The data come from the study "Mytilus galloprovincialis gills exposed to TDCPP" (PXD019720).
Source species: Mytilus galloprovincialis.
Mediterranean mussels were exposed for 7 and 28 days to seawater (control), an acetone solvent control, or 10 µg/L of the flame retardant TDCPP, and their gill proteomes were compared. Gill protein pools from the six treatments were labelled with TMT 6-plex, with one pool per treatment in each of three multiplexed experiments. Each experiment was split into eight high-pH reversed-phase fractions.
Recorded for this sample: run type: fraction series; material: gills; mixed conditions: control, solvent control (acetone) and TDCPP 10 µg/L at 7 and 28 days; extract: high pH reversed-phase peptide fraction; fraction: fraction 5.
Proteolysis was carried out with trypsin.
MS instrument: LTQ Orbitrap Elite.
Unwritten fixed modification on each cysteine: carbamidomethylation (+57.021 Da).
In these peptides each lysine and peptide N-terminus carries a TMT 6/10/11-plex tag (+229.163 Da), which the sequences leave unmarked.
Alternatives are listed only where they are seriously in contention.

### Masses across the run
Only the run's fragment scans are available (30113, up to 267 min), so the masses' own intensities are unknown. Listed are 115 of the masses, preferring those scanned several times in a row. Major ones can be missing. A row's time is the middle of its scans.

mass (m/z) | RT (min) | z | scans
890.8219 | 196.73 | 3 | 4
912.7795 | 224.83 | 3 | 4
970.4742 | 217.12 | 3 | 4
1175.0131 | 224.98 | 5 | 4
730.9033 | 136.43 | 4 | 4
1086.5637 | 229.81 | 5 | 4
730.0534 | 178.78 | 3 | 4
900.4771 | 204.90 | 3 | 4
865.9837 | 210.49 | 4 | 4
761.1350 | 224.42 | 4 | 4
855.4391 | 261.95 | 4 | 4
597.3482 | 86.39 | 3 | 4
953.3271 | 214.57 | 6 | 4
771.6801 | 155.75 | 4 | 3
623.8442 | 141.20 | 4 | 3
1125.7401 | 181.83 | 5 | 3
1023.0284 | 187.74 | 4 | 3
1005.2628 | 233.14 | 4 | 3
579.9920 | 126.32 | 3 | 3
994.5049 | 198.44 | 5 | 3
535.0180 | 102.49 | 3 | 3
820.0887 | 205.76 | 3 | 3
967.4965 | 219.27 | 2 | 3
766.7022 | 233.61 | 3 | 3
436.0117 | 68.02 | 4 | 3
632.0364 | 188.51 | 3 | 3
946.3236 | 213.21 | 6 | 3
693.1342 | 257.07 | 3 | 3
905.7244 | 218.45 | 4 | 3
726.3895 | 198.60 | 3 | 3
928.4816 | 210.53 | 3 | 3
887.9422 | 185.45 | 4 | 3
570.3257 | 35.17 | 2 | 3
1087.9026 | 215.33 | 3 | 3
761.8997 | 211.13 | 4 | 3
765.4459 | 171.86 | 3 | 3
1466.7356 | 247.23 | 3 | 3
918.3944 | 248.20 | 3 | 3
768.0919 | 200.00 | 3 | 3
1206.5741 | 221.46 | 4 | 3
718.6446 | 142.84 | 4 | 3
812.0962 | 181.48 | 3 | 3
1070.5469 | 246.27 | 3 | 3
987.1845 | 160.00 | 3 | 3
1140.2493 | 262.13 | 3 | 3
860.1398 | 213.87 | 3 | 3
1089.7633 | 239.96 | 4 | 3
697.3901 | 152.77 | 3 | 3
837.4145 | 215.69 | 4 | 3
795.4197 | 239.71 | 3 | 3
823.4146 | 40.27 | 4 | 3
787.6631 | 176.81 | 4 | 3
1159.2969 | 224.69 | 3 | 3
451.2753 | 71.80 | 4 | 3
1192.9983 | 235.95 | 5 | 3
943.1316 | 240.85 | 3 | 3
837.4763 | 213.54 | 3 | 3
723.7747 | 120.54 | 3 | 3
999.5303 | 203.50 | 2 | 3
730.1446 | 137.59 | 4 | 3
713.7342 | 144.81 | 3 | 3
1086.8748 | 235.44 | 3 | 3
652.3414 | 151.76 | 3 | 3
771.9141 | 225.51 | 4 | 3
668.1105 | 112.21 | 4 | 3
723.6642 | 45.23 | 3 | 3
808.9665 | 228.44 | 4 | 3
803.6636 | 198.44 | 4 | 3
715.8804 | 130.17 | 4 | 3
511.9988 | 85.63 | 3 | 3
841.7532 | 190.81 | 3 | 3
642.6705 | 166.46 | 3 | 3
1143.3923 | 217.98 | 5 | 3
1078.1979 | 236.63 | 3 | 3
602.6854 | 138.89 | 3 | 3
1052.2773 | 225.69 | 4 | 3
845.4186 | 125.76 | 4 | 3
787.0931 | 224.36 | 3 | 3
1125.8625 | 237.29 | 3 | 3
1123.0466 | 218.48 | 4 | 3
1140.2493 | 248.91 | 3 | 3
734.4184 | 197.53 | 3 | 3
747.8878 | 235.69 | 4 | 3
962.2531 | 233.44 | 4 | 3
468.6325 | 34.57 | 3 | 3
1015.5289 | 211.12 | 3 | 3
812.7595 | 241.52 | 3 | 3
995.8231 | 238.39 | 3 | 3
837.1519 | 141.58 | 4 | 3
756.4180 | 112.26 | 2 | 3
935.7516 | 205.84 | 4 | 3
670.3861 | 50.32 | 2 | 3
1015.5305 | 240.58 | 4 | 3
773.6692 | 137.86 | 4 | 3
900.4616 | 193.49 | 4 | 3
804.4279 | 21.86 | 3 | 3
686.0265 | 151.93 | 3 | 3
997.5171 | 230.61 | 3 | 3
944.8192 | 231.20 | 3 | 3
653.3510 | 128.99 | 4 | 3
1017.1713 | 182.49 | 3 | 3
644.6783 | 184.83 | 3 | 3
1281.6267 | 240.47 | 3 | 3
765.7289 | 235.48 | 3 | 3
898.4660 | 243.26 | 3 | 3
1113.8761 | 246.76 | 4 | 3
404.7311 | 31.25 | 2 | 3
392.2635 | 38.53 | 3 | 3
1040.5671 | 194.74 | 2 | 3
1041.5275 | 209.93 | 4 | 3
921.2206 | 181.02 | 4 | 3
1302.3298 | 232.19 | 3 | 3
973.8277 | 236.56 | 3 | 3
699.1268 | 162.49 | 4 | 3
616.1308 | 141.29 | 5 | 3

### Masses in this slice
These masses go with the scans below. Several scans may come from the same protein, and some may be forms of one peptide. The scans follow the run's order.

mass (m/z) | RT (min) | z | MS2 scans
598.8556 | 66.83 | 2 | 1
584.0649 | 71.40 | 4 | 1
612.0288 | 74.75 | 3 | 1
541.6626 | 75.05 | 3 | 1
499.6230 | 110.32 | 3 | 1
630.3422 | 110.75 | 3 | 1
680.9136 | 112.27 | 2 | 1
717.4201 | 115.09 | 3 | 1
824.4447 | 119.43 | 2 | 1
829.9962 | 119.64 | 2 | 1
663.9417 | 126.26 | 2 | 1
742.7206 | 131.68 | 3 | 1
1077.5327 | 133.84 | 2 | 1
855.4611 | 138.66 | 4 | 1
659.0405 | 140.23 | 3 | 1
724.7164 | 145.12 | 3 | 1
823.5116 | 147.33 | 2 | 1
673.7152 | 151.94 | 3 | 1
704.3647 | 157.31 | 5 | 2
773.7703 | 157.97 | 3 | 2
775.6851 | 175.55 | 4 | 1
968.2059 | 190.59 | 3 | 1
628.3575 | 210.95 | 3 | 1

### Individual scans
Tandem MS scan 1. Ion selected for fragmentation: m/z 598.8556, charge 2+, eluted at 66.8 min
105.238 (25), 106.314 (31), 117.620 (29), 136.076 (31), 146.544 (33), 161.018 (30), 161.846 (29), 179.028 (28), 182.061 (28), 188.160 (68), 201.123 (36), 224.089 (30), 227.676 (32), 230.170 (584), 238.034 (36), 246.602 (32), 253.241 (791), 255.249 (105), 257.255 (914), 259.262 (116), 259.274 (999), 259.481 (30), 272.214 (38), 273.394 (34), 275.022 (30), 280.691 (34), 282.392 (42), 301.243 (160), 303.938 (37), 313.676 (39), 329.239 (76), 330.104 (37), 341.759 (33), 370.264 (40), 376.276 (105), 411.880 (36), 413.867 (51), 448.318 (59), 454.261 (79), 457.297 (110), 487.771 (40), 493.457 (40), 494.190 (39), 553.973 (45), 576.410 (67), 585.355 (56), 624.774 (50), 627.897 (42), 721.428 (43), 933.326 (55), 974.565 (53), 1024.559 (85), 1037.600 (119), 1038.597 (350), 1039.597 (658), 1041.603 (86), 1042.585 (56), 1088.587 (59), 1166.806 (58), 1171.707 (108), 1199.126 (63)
Leading candidate: unassigned

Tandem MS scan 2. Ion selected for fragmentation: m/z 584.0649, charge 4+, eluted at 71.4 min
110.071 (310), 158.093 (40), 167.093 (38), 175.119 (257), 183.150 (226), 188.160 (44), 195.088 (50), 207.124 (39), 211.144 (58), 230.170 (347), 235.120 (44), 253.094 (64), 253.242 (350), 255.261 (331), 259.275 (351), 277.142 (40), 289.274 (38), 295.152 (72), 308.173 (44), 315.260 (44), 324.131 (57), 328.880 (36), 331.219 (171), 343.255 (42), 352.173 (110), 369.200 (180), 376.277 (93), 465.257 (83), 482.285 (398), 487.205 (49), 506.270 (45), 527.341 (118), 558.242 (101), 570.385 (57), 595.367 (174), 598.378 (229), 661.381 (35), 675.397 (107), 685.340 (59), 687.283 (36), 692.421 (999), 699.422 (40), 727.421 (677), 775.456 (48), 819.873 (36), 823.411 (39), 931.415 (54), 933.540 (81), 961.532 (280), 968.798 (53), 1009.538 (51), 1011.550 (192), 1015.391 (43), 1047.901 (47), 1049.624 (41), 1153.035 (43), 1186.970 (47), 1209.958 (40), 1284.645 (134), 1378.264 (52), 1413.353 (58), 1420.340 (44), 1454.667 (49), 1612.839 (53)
Leading candidate: TPVAEPHHDAPLM(ox)PIIGHR
Probability: 55%
Alternatives: TPVAEPHHDAP(ox)LMPIIGHR, 40%
Fragment ions (top candidate): 110.071 imm H; 158.093 y1-17; 167.093 internal GH-28; 175.119 y1; 183.150 internal PL-28; 195.088 internal GH; 207.124 internal PH-28; 211.144 internal PL; 230.170 whole tag; 235.120 internal PH; 253.094 internal HD; 295.152 y2-17; 308.173 internal IGH; 324.131 internal HDA; 331.219 b1; 352.173 y3-17; 369.200 y3; 465.257 y4-17; 482.285 y4; 487.205 internal PHHD; 527.341 b3; 558.242 internal PHHDA; 570.385 a4; 595.367 y5; 598.378 b4; 675.397 y6-17; 692.421 y6; 699.422 a5; 727.421 b5; 775.456 y7-64; 933.540 a7; 961.532 b7; 1284.645 b10

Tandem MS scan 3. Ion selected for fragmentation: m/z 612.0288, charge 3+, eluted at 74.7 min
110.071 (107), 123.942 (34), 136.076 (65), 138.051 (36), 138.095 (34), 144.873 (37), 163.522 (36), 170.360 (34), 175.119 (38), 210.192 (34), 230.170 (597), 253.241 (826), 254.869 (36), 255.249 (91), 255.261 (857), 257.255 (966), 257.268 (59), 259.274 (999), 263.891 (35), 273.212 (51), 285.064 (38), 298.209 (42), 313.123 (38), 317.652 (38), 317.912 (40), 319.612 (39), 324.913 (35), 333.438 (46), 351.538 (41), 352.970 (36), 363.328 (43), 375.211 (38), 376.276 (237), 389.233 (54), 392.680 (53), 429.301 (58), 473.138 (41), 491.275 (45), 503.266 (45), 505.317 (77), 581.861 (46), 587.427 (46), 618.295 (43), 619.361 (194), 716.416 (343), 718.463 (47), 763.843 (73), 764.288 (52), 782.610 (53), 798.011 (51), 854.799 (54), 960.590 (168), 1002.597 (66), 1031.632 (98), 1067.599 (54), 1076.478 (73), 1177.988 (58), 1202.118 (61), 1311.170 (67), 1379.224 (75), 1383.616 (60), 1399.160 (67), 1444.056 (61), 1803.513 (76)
Leading candidate: KMIEASPNEK
Probability: 99%
Alternatives: none close
Fragment ions: 230.170 whole tag; 376.276 y1; 505.317 y2; 587.427 b1; 619.361 y3; 716.416 y4; 718.463 b2; 960.590 b4; 1031.632 b5

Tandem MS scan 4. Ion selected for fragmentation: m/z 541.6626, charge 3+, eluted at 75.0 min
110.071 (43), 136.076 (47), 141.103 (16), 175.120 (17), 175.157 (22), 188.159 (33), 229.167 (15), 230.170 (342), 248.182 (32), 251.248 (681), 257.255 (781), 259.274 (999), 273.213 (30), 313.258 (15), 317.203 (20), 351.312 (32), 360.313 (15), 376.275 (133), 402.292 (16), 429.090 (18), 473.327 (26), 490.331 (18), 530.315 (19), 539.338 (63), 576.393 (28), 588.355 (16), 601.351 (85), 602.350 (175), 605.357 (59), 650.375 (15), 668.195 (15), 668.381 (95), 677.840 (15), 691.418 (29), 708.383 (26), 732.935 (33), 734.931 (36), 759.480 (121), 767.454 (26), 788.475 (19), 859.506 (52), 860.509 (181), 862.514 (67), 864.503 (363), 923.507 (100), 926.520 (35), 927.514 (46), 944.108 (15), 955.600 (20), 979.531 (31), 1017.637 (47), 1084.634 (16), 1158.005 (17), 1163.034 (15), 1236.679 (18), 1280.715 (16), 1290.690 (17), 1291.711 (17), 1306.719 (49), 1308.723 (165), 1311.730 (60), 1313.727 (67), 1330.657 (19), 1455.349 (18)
Leading candidate: GKDPVEYK
Probability: 99%
Alternatives: none close
Fragment ions: 136.076 imm Y; 230.170 whole tag; 376.275 y1; 539.338 y2; 650.375 y3-18; 668.381 y3; 759.480 b3; 767.454 y4; 864.503 y5; 955.600 b5; 979.531 y6; 1084.634 b6

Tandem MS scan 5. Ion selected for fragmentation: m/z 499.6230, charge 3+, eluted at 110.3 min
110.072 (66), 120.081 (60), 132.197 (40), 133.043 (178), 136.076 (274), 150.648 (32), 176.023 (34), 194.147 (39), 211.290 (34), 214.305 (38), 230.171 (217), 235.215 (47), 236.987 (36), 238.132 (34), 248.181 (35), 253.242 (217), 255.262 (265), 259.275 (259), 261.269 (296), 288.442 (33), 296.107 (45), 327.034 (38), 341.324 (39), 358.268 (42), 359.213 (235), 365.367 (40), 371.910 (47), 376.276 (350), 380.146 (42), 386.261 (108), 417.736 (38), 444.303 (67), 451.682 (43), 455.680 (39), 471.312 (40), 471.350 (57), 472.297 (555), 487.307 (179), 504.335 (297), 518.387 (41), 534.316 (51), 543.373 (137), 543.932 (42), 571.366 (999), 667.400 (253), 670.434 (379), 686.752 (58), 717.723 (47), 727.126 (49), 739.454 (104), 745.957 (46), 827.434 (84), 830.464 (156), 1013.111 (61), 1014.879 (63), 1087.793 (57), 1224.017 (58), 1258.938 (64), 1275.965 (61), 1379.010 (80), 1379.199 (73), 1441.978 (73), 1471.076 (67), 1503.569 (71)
Leading candidate: EIVVCYQK
Probability: 99%
Alternatives: none close
Fragment ions: 133.043 imm C(cam); 136.076 imm Y; 230.171 whole tag; 358.268 y1-18; 359.213 b1; 376.276 y1; 444.303 a2; 472.297 b2; 487.307 y2-17; 504.335 y2; 543.373 a3; 571.366 b3; 667.400 y3; 670.434 b4; 827.434 y4; 830.464 b5

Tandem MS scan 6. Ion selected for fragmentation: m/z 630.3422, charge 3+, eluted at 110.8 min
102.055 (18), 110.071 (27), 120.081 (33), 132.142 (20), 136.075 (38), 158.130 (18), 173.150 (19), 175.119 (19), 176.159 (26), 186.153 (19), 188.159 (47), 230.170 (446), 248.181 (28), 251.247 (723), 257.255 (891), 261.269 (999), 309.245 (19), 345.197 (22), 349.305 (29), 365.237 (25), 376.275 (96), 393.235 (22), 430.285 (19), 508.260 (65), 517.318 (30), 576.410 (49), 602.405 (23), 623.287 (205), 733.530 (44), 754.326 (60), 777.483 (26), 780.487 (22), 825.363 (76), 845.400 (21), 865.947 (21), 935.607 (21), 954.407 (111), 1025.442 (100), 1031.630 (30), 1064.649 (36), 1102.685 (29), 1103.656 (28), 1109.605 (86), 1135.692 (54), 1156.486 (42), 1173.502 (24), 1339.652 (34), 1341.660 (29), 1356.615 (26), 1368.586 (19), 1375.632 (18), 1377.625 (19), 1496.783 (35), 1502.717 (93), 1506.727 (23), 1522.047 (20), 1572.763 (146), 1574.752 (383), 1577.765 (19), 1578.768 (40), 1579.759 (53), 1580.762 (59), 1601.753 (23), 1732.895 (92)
Leading candidate: YDDMAEAMKK
Probability: 99%
Alternatives: none close
Fragment ions: 102.055 imm E; 136.075 imm Y; 230.170 whole tag; 365.237 a1; 376.275 y1; 393.235 b1; 508.260 b2; 623.287 b3; 733.530 y2; 754.326 b4; 825.363 b5; 935.607 y4; 954.407 b6; 1025.442 b7; 1064.649 y5; 1135.692 y6; 1156.486 b8; 1496.783 y9

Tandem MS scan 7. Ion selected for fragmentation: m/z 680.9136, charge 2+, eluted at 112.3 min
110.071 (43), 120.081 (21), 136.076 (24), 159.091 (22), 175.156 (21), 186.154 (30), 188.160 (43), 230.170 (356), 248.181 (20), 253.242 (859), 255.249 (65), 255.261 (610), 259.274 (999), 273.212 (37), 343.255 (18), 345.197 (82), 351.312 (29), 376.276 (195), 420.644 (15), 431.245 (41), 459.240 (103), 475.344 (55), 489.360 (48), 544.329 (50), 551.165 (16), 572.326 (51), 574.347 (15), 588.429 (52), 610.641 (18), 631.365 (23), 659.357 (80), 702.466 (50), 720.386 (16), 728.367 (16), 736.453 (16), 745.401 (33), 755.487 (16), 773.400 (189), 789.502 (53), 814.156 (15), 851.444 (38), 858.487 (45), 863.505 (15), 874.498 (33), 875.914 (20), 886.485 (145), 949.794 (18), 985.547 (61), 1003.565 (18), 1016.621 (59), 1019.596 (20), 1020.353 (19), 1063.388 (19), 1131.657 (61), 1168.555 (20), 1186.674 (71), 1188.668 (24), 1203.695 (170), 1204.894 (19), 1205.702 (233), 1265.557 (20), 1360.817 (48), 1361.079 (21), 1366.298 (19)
Leading candidate: DNLSNLVK
Probability: 99%
Alternatives: none close
Fragment ions: 230.170 whole tag; 345.197 b1; 376.276 y1; 431.245 a2; 459.240 b2; 475.344 y2; 544.329 a3; 572.326 b3; 588.429 y3; 631.365 a4; 659.357 b4; 702.466 y4; 745.401 a5; 773.400 b5; 789.502 y5; 858.487 a6; 886.485 b6; 985.547 b7; 1016.621 y7; 1360.817 parent

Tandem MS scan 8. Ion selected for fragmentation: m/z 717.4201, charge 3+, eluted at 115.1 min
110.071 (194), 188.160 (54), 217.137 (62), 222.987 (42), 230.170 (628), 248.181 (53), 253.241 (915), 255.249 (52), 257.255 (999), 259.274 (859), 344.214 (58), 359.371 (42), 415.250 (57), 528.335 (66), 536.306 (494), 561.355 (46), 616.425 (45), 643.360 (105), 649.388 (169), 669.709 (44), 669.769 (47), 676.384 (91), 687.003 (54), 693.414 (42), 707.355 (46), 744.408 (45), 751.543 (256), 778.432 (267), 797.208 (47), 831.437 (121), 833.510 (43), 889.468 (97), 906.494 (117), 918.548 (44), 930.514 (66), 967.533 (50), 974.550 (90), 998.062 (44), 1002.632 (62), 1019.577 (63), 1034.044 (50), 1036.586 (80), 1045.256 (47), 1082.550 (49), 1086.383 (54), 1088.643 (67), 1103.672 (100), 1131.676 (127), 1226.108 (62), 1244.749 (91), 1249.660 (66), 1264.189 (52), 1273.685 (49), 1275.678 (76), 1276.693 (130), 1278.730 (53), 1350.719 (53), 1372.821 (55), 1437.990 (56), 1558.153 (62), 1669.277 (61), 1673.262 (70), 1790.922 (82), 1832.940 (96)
Leading candidate: NKVTTELQEICK
Probability: 99%
Alternatives: none close
Fragment ions: 230.170 whole tag; 344.214 b1; 536.306 y2; 649.388 y3; 778.432 y4; 889.468 y5-17; 906.494 y5; 1002.632 b5; 1019.577 y6; 1131.676 b6; 1244.749 b7; 1249.660 y8; 1350.719 y9; 1372.821 b8

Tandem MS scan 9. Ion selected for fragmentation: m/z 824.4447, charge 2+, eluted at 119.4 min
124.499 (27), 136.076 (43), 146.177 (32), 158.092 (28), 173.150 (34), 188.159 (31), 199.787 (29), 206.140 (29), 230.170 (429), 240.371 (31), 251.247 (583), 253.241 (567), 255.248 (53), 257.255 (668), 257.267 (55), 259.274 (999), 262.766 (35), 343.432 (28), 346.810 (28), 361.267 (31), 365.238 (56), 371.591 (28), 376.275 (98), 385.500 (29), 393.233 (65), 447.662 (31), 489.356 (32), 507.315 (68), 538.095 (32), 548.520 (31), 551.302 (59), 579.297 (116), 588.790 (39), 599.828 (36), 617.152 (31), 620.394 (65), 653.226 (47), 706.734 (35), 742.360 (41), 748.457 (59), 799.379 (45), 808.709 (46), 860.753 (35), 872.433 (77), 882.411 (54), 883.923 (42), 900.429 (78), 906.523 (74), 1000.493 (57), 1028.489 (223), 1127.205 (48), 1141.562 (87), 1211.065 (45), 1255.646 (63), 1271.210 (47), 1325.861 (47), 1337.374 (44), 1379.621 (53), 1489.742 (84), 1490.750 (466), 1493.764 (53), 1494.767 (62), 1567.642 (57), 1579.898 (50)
Leading candidate: YGEYGTQLMK
Probability: 99%
Alternatives: none close
Fragment ions: 136.076 imm Y; 230.170 whole tag; 365.238 a1; 376.275 y1; 393.233 b1; 507.315 y2; 551.302 a3; 579.297 b3; 620.394 y3; 742.360 b4; 748.457 y4; 799.379 b5; 872.433 a6; 882.411 b6-18; 900.429 b6; 906.523 y6; 1000.493 a7; 1028.489 b7; 1141.562 b8; 1255.646 y9

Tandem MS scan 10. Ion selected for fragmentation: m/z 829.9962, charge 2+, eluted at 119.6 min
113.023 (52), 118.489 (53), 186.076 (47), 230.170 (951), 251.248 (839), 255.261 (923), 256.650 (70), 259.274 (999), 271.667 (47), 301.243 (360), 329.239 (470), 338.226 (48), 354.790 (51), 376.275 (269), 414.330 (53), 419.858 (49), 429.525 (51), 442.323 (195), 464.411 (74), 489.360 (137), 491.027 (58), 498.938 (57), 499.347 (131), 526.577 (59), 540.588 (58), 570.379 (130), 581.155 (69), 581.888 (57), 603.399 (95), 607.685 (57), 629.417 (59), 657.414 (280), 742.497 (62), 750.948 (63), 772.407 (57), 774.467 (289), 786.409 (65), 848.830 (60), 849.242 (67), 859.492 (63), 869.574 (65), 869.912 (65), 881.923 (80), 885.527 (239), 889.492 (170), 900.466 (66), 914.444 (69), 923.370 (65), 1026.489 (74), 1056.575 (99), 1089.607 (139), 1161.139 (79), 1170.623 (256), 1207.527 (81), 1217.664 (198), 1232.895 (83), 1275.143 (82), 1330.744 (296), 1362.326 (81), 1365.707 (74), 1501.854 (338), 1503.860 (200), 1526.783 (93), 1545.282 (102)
Leading candidate: VIGASIDGNNIK
Probability: 99%
Alternatives: none close
Fragment ions: 230.170 whole tag; 301.243 a1; 329.239 b1; 376.275 y1; 414.330 a2; 442.323 b2; 489.360 y2; 499.347 b3; 570.379 b4; 603.399 y3; 629.417 a5; 657.414 b5; 774.467 y5; 885.527 b7; 889.492 y6; 1056.575 b9; 1089.607 y8; 1170.623 b10; 1217.664 y10; 1330.744 y11

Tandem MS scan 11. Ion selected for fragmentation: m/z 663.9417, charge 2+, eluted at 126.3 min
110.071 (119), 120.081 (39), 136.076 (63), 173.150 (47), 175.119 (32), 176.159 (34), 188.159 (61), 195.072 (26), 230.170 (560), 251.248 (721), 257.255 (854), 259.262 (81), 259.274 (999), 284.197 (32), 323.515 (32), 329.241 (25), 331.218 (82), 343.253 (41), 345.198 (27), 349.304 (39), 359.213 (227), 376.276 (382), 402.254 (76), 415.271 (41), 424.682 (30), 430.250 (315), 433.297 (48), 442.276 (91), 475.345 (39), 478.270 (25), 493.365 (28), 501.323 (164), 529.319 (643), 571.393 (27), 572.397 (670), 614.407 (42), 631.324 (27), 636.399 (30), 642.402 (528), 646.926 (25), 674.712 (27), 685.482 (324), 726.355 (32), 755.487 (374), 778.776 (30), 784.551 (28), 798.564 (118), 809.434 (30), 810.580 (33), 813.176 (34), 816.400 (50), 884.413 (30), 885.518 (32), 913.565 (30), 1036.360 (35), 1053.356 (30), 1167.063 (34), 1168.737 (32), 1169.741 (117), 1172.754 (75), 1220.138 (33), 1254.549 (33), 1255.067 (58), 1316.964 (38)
Leading candidate: EAVILPVK
Probability: 99%
Alternatives: none close
Fragment ions: 230.170 whole tag; 284.197 internal AVI; 331.218 a1; 359.213 b1; 376.276 y1; 402.254 a2; 430.250 b2; 475.345 y2; 501.323 a3; 529.319 b3; 572.397 y3; 614.407 a4; 642.402 b4; 685.482 y4; 755.487 b5; 798.564 y5

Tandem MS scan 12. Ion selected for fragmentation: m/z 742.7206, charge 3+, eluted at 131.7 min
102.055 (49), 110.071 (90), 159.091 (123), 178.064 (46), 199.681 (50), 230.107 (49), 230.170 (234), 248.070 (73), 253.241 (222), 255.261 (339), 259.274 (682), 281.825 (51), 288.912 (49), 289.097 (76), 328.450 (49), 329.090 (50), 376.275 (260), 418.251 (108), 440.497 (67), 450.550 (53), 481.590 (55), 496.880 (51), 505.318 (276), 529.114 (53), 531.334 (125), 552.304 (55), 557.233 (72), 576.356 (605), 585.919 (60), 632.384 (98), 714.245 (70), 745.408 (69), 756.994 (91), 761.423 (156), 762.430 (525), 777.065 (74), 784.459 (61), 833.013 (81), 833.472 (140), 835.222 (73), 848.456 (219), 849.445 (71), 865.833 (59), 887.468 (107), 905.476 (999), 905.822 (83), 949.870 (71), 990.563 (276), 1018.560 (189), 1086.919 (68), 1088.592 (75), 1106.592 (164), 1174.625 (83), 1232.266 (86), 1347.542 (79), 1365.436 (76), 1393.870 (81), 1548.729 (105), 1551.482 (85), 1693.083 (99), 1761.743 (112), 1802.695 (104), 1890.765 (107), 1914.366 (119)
Leading candidate: TSITESGISCQAWAEK
Probability: 99%
Alternatives: none close
Fragment ions: 102.055 imm E; 159.091 imm W; 230.170 whole tag; 248.070 internal SC; 289.097 internal CQ; 376.275 y1; 418.251 b2; 505.318 y2; 531.334 b3; 576.356 y3; 632.384 b4; 745.408 y4-17; 761.423 b5; 762.430 y4; 833.472 y5; 848.456 b6; 887.468 b7-18; 905.476 b7; 990.563 a8; 1018.560 b8

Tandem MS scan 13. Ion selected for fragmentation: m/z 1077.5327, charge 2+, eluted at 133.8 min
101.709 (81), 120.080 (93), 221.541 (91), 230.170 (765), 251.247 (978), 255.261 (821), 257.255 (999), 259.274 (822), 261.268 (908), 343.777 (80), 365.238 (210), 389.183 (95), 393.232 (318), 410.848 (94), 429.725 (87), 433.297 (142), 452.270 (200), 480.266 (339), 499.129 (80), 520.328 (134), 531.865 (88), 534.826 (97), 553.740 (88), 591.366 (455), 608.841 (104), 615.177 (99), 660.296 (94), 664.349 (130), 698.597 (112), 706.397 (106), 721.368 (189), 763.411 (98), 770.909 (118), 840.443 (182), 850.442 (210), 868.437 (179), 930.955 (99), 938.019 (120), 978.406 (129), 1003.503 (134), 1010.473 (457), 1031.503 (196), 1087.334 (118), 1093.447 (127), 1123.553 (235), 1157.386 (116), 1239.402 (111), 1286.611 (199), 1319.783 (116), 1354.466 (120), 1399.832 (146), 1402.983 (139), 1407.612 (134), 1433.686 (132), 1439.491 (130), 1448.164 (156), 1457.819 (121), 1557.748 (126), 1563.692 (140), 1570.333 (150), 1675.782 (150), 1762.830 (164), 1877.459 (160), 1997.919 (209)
Leading candidate: YSPSGFYICSGDASGK
Probability: 99%
Alternatives: none close
Fragment ions: 120.080 imm F; 230.170 whole tag; 365.238 a1; 389.183 internal PSGF; 393.232 b1; 433.297 y2; 452.270 a2; 480.266 b2; 520.328 y3; 591.366 y4; 664.349 b4; 706.397 y5; 721.368 b5; 763.411 y6; 840.443 a6; 850.442 y7; 868.437 b6; 1003.503 a7; 1010.473 y8; 1031.503 b7; 1123.553 y9; 1286.611 y10; 1433.686 y11; 1563.692 b12

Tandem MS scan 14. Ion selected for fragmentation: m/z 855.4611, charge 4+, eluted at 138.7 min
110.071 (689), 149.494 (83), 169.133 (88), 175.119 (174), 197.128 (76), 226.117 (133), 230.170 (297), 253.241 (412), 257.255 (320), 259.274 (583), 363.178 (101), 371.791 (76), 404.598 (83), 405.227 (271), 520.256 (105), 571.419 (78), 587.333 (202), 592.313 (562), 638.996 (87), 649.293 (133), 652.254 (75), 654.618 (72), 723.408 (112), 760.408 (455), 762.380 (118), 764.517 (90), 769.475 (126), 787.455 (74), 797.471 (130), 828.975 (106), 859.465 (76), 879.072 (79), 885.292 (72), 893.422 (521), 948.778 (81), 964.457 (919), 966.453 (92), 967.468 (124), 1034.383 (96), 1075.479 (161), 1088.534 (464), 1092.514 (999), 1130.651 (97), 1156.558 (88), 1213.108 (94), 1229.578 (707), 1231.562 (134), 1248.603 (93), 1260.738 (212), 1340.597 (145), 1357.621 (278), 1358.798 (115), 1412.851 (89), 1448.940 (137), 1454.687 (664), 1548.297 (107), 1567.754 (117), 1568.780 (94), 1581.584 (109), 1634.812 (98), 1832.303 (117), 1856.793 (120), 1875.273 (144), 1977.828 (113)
Leading candidate: SSSTPAVGGDKPLPVLPQHQAMIEDMVR
Probability: 99%
Alternatives: none close
Fragment ions: 110.071 imm H; 169.133 internal PV-28; 175.119 y1; 197.128 internal PV; 226.117 internal PQ; 230.170 whole tag; 363.178 internal PQH; 405.227 y3; 520.256 y4; 587.333 internal GGDK; 592.313 b4; 649.293 y5; 723.408 b11^2; 760.408 b6; 762.380 y6; 859.465 b7; 893.422 y7; 964.457 y8; 1075.479 y9-17; 1088.534 b10; 1092.514 y9; 1229.578 y10; 1340.597 y11-17; 1357.621 y11; 1454.687 y12; 1567.754 y13

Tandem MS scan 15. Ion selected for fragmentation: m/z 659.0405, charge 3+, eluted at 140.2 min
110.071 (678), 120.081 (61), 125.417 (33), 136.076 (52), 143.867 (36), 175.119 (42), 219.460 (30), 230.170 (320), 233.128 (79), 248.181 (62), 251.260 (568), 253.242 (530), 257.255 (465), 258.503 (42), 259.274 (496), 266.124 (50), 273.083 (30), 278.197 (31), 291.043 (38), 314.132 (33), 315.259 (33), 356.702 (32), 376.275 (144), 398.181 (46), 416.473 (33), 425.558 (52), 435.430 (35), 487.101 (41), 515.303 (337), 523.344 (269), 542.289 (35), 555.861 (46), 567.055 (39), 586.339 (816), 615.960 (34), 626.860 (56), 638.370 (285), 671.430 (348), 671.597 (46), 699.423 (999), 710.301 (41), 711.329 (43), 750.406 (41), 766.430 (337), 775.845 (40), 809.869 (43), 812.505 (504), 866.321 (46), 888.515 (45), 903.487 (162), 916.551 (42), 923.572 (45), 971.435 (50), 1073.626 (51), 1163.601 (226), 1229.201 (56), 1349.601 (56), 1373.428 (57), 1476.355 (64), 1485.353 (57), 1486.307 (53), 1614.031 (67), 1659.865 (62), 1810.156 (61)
Leading candidate: LGDAIIPYHQDFK
Probability: 99%
Alternatives: none close
Fragment ions: 110.071 imm H; 120.081 imm F; 136.076 imm Y; 230.170 whole tag; 266.124 internal HQ; 315.259 a1; 376.275 y1; 398.181 internal PYH; 515.303 b3; 523.344 y2; 586.339 b4; 638.370 y3; 671.430 a5; 699.423 b5; 766.430 y4; 812.505 b6; 903.487 y5; 1163.601 y7

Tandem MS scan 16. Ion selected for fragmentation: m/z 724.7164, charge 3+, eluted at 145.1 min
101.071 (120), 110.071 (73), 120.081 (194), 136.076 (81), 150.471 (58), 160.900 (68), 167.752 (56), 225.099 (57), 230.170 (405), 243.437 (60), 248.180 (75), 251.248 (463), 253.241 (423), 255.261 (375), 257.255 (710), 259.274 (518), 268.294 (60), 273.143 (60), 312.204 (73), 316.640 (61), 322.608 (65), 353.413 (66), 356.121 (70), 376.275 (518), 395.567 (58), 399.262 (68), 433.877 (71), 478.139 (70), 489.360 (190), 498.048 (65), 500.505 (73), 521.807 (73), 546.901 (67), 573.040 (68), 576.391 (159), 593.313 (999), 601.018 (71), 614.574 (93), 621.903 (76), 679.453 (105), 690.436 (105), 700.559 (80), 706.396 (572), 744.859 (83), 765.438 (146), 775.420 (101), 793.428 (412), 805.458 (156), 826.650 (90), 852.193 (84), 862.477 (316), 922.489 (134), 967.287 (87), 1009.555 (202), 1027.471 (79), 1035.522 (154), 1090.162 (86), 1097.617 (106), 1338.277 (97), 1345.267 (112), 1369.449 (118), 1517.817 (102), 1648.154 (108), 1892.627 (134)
Leading candidate: FTDLSQNQFGDNSIK
Probability: 99%
Alternatives: none close
Fragment ions: 101.071 imm Q; 120.081 imm F; 230.170 whole tag; 376.275 y1; 489.360 y2; 576.391 y3; 593.313 b3; 690.436 y4; 706.396 b4; 765.438 a5; 775.420 b5-18; 793.428 b5; 805.458 y5; 862.477 y6; 1009.555 y7; 1035.522 b7

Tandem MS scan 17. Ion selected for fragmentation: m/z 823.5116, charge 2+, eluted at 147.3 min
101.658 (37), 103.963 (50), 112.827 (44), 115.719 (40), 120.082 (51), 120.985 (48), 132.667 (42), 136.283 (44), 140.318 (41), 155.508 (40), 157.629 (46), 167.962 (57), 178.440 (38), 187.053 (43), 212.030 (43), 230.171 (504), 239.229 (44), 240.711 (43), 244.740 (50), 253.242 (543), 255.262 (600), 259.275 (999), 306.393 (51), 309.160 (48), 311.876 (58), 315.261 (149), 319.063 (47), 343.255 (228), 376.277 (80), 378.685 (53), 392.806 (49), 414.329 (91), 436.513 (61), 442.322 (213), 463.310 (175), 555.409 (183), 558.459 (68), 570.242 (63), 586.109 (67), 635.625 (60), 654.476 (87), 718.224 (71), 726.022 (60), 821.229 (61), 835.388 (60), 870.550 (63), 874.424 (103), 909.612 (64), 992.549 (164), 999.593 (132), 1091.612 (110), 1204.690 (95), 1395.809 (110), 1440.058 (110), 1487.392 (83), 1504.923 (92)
Leading candidate: LVIVSEEAISK
Probability: 99%
Alternatives: none close
Fragment ions: 230.171 whole tag; 315.261 a1; 343.255 b1; 376.277 y1; 414.329 a2; 442.322 b2; 463.310 y2; 555.409 b3; 654.476 b4; 870.550 b6; 992.549 y7; 999.593 b7; 1091.612 y8; 1204.690 y9

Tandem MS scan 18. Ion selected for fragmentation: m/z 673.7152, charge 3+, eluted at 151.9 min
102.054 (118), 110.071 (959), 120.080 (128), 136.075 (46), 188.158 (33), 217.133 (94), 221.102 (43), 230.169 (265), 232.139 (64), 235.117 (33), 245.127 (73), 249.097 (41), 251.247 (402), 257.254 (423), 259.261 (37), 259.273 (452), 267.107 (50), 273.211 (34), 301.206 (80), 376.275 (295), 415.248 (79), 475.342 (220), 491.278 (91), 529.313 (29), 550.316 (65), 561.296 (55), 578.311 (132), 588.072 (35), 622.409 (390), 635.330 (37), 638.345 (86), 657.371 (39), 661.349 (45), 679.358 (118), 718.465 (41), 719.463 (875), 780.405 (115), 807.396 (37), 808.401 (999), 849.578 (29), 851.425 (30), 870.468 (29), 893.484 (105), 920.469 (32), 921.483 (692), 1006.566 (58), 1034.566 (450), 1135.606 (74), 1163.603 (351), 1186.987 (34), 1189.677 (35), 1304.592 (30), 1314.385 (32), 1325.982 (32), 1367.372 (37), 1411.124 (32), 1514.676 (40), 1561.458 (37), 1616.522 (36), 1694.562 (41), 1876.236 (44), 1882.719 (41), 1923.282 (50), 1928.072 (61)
Leading candidate: ANYTELLEHPFVK
Probability: 99%
Alternatives: none close
Fragment ions: 102.054 imm E; 110.071 imm H; 120.080 imm F; 136.075 imm Y; 217.133 internal PF-28; 230.169 whole tag; 235.117 internal HP; 245.127 internal PF; 249.097 internal EH-18; 267.107 internal EH; 273.211 a1; 301.206 b1; 376.275 y1; 415.248 b2; 475.342 y2; 550.316 a3; 578.311 b3; 622.409 y3; 661.349 b4-18; 679.358 b4; 719.463 y4; 780.405 a5; 808.401 b5; 893.484 a6; 921.483 b6; 1006.566 a7; 1034.566 b7; 1163.603 b8

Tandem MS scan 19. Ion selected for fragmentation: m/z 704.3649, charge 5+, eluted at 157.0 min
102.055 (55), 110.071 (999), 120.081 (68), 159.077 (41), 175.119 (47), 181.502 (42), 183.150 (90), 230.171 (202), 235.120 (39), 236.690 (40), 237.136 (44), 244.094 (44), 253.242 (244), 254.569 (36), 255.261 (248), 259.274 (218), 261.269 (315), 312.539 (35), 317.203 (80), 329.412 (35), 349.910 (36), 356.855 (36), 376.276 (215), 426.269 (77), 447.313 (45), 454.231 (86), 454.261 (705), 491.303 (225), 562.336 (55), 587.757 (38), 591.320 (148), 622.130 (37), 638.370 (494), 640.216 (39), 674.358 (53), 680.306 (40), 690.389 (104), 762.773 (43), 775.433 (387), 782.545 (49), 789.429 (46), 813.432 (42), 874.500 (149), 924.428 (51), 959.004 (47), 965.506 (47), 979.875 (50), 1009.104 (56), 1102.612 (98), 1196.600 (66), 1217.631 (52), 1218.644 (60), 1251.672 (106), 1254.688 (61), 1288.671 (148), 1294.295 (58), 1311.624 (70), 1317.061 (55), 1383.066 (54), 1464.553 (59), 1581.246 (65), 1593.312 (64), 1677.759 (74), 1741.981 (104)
Leading candidate: SHHVAFSAELTHPIENMVADEVVHFDK
Probability: 90%
Alternatives: none close
Fragment ions: 102.055 imm E; 110.071 imm H; 120.081 imm F; 159.077 internal SA; 230.171 whole tag; 235.120 internal HP; 237.136 internal HV; 244.094 internal EN; 317.203 b1; 376.276 y1; 426.269 a2; 454.231 internal PIEN; 454.261 b2; 491.303 y2; 591.320 b3; 638.370 y3; 690.389 b4; 775.433 y4; 813.432 b13-18^2; 874.500 y5; 1102.612 y7; 1217.631 y8; 1218.644 y8 isotope; 1288.671 y9

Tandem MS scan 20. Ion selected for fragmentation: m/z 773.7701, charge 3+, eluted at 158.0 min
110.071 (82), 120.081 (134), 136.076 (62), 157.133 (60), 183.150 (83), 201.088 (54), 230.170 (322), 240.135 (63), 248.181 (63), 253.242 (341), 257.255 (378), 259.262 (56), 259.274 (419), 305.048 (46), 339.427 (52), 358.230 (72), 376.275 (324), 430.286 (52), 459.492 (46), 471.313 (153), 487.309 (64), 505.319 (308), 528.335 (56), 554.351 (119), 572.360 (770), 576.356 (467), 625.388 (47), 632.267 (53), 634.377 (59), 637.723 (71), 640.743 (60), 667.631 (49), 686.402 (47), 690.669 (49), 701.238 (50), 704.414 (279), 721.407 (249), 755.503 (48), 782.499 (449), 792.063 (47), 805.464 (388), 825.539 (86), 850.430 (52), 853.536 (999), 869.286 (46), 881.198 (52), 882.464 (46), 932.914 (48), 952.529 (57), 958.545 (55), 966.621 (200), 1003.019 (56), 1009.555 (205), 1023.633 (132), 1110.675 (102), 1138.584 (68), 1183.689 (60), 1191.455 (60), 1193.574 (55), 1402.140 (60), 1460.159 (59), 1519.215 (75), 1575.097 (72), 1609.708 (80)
Leading candidate: QLTPIAIGSAEGFTQAEK
Probability: 99%
Alternatives: none close
Fragment ions: 120.081 imm F; 201.088 internal AE; 230.170 whole tag; 358.230 b1; 376.275 y1; 471.313 b2; 487.309 y2-18; 505.319 y2; 554.351 b3-18; 572.360 b3; 576.356 y3; 686.402 y4-18; 704.414 y4; 782.499 b5; 805.464 y5; 825.539 a6; 853.536 b6; 952.529 y6; 966.621 b7; 1009.555 y7; 1023.633 b8; 1110.675 b9; 1138.584 y8

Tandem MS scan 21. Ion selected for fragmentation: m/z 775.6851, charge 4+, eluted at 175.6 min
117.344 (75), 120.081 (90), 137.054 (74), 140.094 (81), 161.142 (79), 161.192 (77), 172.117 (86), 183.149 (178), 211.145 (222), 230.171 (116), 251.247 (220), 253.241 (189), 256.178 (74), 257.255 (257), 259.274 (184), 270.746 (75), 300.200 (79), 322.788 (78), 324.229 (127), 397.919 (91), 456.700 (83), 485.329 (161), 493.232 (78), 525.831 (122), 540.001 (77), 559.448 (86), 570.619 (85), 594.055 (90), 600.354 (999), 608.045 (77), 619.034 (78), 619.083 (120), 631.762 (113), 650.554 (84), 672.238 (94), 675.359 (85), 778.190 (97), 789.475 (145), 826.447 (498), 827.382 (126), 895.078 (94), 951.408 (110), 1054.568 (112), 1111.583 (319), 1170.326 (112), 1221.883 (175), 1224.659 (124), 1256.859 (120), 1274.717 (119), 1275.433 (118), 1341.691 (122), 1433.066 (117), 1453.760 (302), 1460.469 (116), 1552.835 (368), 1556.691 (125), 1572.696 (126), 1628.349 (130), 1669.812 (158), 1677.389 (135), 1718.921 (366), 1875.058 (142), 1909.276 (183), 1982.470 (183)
Leading candidate: ALADPELDGLPLLVLGNHQDKEGAR
Probability: 90%
Alternatives: none close
Fragment ions: 230.171 whole tag; 324.229 internal LPL; 485.329 b3; 600.354 b4; 789.475 y5; 826.447 b6; 1054.568 b8; 1111.583 b9; 1224.659 b10; 1453.760 y11; 1552.835 y12

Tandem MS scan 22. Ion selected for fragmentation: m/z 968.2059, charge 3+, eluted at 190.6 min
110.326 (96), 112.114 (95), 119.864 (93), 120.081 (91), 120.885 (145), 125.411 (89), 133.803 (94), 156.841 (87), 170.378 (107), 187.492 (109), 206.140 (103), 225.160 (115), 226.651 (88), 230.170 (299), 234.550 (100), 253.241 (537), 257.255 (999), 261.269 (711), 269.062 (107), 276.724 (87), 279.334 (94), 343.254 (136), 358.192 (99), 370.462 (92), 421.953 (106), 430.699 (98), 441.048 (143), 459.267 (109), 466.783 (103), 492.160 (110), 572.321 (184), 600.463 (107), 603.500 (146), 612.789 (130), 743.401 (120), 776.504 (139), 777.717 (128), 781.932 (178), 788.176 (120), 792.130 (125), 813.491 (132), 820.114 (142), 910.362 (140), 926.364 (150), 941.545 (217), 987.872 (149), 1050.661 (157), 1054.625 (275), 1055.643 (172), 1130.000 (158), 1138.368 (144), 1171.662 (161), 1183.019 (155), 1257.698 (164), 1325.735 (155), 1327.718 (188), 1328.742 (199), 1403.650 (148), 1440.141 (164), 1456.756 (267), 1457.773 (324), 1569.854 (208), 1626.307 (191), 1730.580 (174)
Leading candidate: INDKQFEIEASDLQLIQNLGR
Probability: 90%
Alternatives: none close
Fragment ions: 120.081 imm F; 230.170 whole tag; 343.254 b1; 459.267 y4; 572.321 b3; 813.491 y7; 941.545 y8; 1054.625 y9; 1327.718 y12; 1456.756 y13; 1569.854 y14

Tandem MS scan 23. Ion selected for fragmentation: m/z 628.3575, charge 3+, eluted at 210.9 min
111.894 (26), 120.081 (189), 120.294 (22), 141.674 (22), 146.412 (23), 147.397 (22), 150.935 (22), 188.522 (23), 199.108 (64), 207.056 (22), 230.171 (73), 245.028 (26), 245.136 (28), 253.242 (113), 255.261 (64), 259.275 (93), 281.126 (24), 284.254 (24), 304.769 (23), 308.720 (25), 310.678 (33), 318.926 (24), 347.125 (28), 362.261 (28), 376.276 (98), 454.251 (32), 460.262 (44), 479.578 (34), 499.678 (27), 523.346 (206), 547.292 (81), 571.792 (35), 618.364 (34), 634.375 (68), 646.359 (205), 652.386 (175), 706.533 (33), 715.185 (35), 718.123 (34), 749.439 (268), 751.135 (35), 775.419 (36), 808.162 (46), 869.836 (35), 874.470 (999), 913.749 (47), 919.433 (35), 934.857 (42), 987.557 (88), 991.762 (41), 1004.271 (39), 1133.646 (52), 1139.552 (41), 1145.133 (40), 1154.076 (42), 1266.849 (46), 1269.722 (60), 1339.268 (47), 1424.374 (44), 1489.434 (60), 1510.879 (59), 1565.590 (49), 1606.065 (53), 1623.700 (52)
Leading candidate: TESVLDLFPEFK
Probability: 99%
Alternatives: none close
Fragment ions: 120.081 imm F; 230.171 whole tag; 376.276 y1; 460.262 b2; 523.346 y2; 547.292 b3; 618.364 a4; 634.375 y3-18; 646.359 b4; 652.386 y3; 749.439 y4; 874.470 b6; 987.557 b7

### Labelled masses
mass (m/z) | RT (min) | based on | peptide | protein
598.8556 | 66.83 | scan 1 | unlabelled | -
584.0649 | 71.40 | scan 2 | TPVAEPHHDAPLM(ox)PIIGHR (site uncertain) | C1q domain-containing protein (A0A8B6BRR3)
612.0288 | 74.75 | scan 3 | KMIEASPNEK | Alanine--tRNA ligase (A0A8B6C9A5)
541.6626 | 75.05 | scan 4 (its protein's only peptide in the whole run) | GKDPVEYK | dipeptidase E (A0A8B6CBT9) (rests on one peptide)
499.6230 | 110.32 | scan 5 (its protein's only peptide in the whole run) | EIVVCYQK | Annexin (A0A8B6HKX6) (rests on one peptide)
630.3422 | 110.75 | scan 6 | YDDMAEAMKK | 14-3-3 protein epsilon (A0A8B6HIS2)
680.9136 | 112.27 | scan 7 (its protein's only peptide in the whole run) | DNLSNLVK | Uncharacterized protein (A0A8B6FCV1) (rests on one peptide)
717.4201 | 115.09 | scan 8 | NKVTTELQEICK | 14-3-3 protein epsilon (A0A8B6HIS2)
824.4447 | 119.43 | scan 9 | YGEYGTQLMK | MgC1q44
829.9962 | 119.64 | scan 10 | VIGASIDGNNIK | Dihydrolipoyl dehydrogenase (A0A8B6DQH5)
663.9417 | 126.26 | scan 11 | EAVILPVK | vesicle-fusing ATPase (A0A8B6GF72)
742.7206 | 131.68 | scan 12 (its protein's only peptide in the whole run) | TSITESGISCQAWAEK | Plasminogen (A0A8B6ERH6) (rests on one peptide)
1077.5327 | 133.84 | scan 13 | YSPSGFYICSGDASGK | Actin-interacting protein 1 (A0A8B6HDB4)
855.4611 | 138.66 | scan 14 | SSSTPAVGGDKPLPVLPQHQAMIEDMVR | ATP synthase subunit b (A0A8B6GFA2)
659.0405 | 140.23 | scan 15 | LGDAIIPYHQDFK | Dynein heavy chain, axonemal (A0A8B6CV28)
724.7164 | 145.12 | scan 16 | FTDLSQNQFGDNSIK | Actin-interacting protein 1 (A0A8B6HDB4)
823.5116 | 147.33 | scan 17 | LVIVSEEAISK | Alanine--tRNA ligase (A0A8B6C9A5)
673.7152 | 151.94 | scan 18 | ANYTELLEHPFVK | mitogen-activated protein kinase kinase (A0A0C5PIY5)
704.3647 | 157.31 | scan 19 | SHHVAFSAELTHPIENMVADEVVHFDK | C1q domain-containing protein (A0A8B6BRR3)
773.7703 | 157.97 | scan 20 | QLTPIAIGSAEGFTQAEK | Dynein heavy chain 1, cytosolic (A0A8B6BRE7)
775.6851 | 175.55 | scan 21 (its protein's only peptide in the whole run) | ALADPELDGLPLLVLGNHQDKEGAR | ADP-ribosylation factor-like protein 15 (A0A8B6G0G1) (rests on one peptide)
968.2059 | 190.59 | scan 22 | INDKQFEIEASDLQLIQNLGR | mitogen-activated protein kinase kinase (A0A0C5PIY5)
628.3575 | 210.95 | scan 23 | TESVLDLFPEFK | MgC1q44

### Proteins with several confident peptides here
- Scans 2 and 19: 2 peptides of C1q domain-containing protein (MGAL_10B068460, A0A8B6BRR3). These scans cover residues 24-42 and 100-126 of its 231 residues.
- Scans 3 and 17: 2 peptides of Alanine--tRNA ligase (MGAL_10B044432, A0A8B6C9A5). These scans cover residues 733-743 and 847-856 of its 964 residues.
- Scans 6 and 8: 2 peptides of 14-3-3 protein epsilon (MGAL_10B065428, A0A8B6HIS2). These scans cover residues 26-35 and 91-102 of its 260 residues.
- Scans 9 and 23: 2 peptides of Putative C1q domain containing protein MgC1q44 (MgC1q44, F0V481). These scans cover residues 18-29 and 140-149 of its 214 residues.
- Scans 13 and 16: 2 peptides of Actin-interacting protein 1 (MGAL_10B076930, A0A8B6HDB4). These scans cover residues 67-82 and 387-401 of its 599 residues.
- Scans 18 and 22: 2 peptides of mitogen-activated protein kinase kinase (MGAL_10B034566, A0A0C5PIY5). These scans cover residues 68-88 and 330-342 of its 370 residues.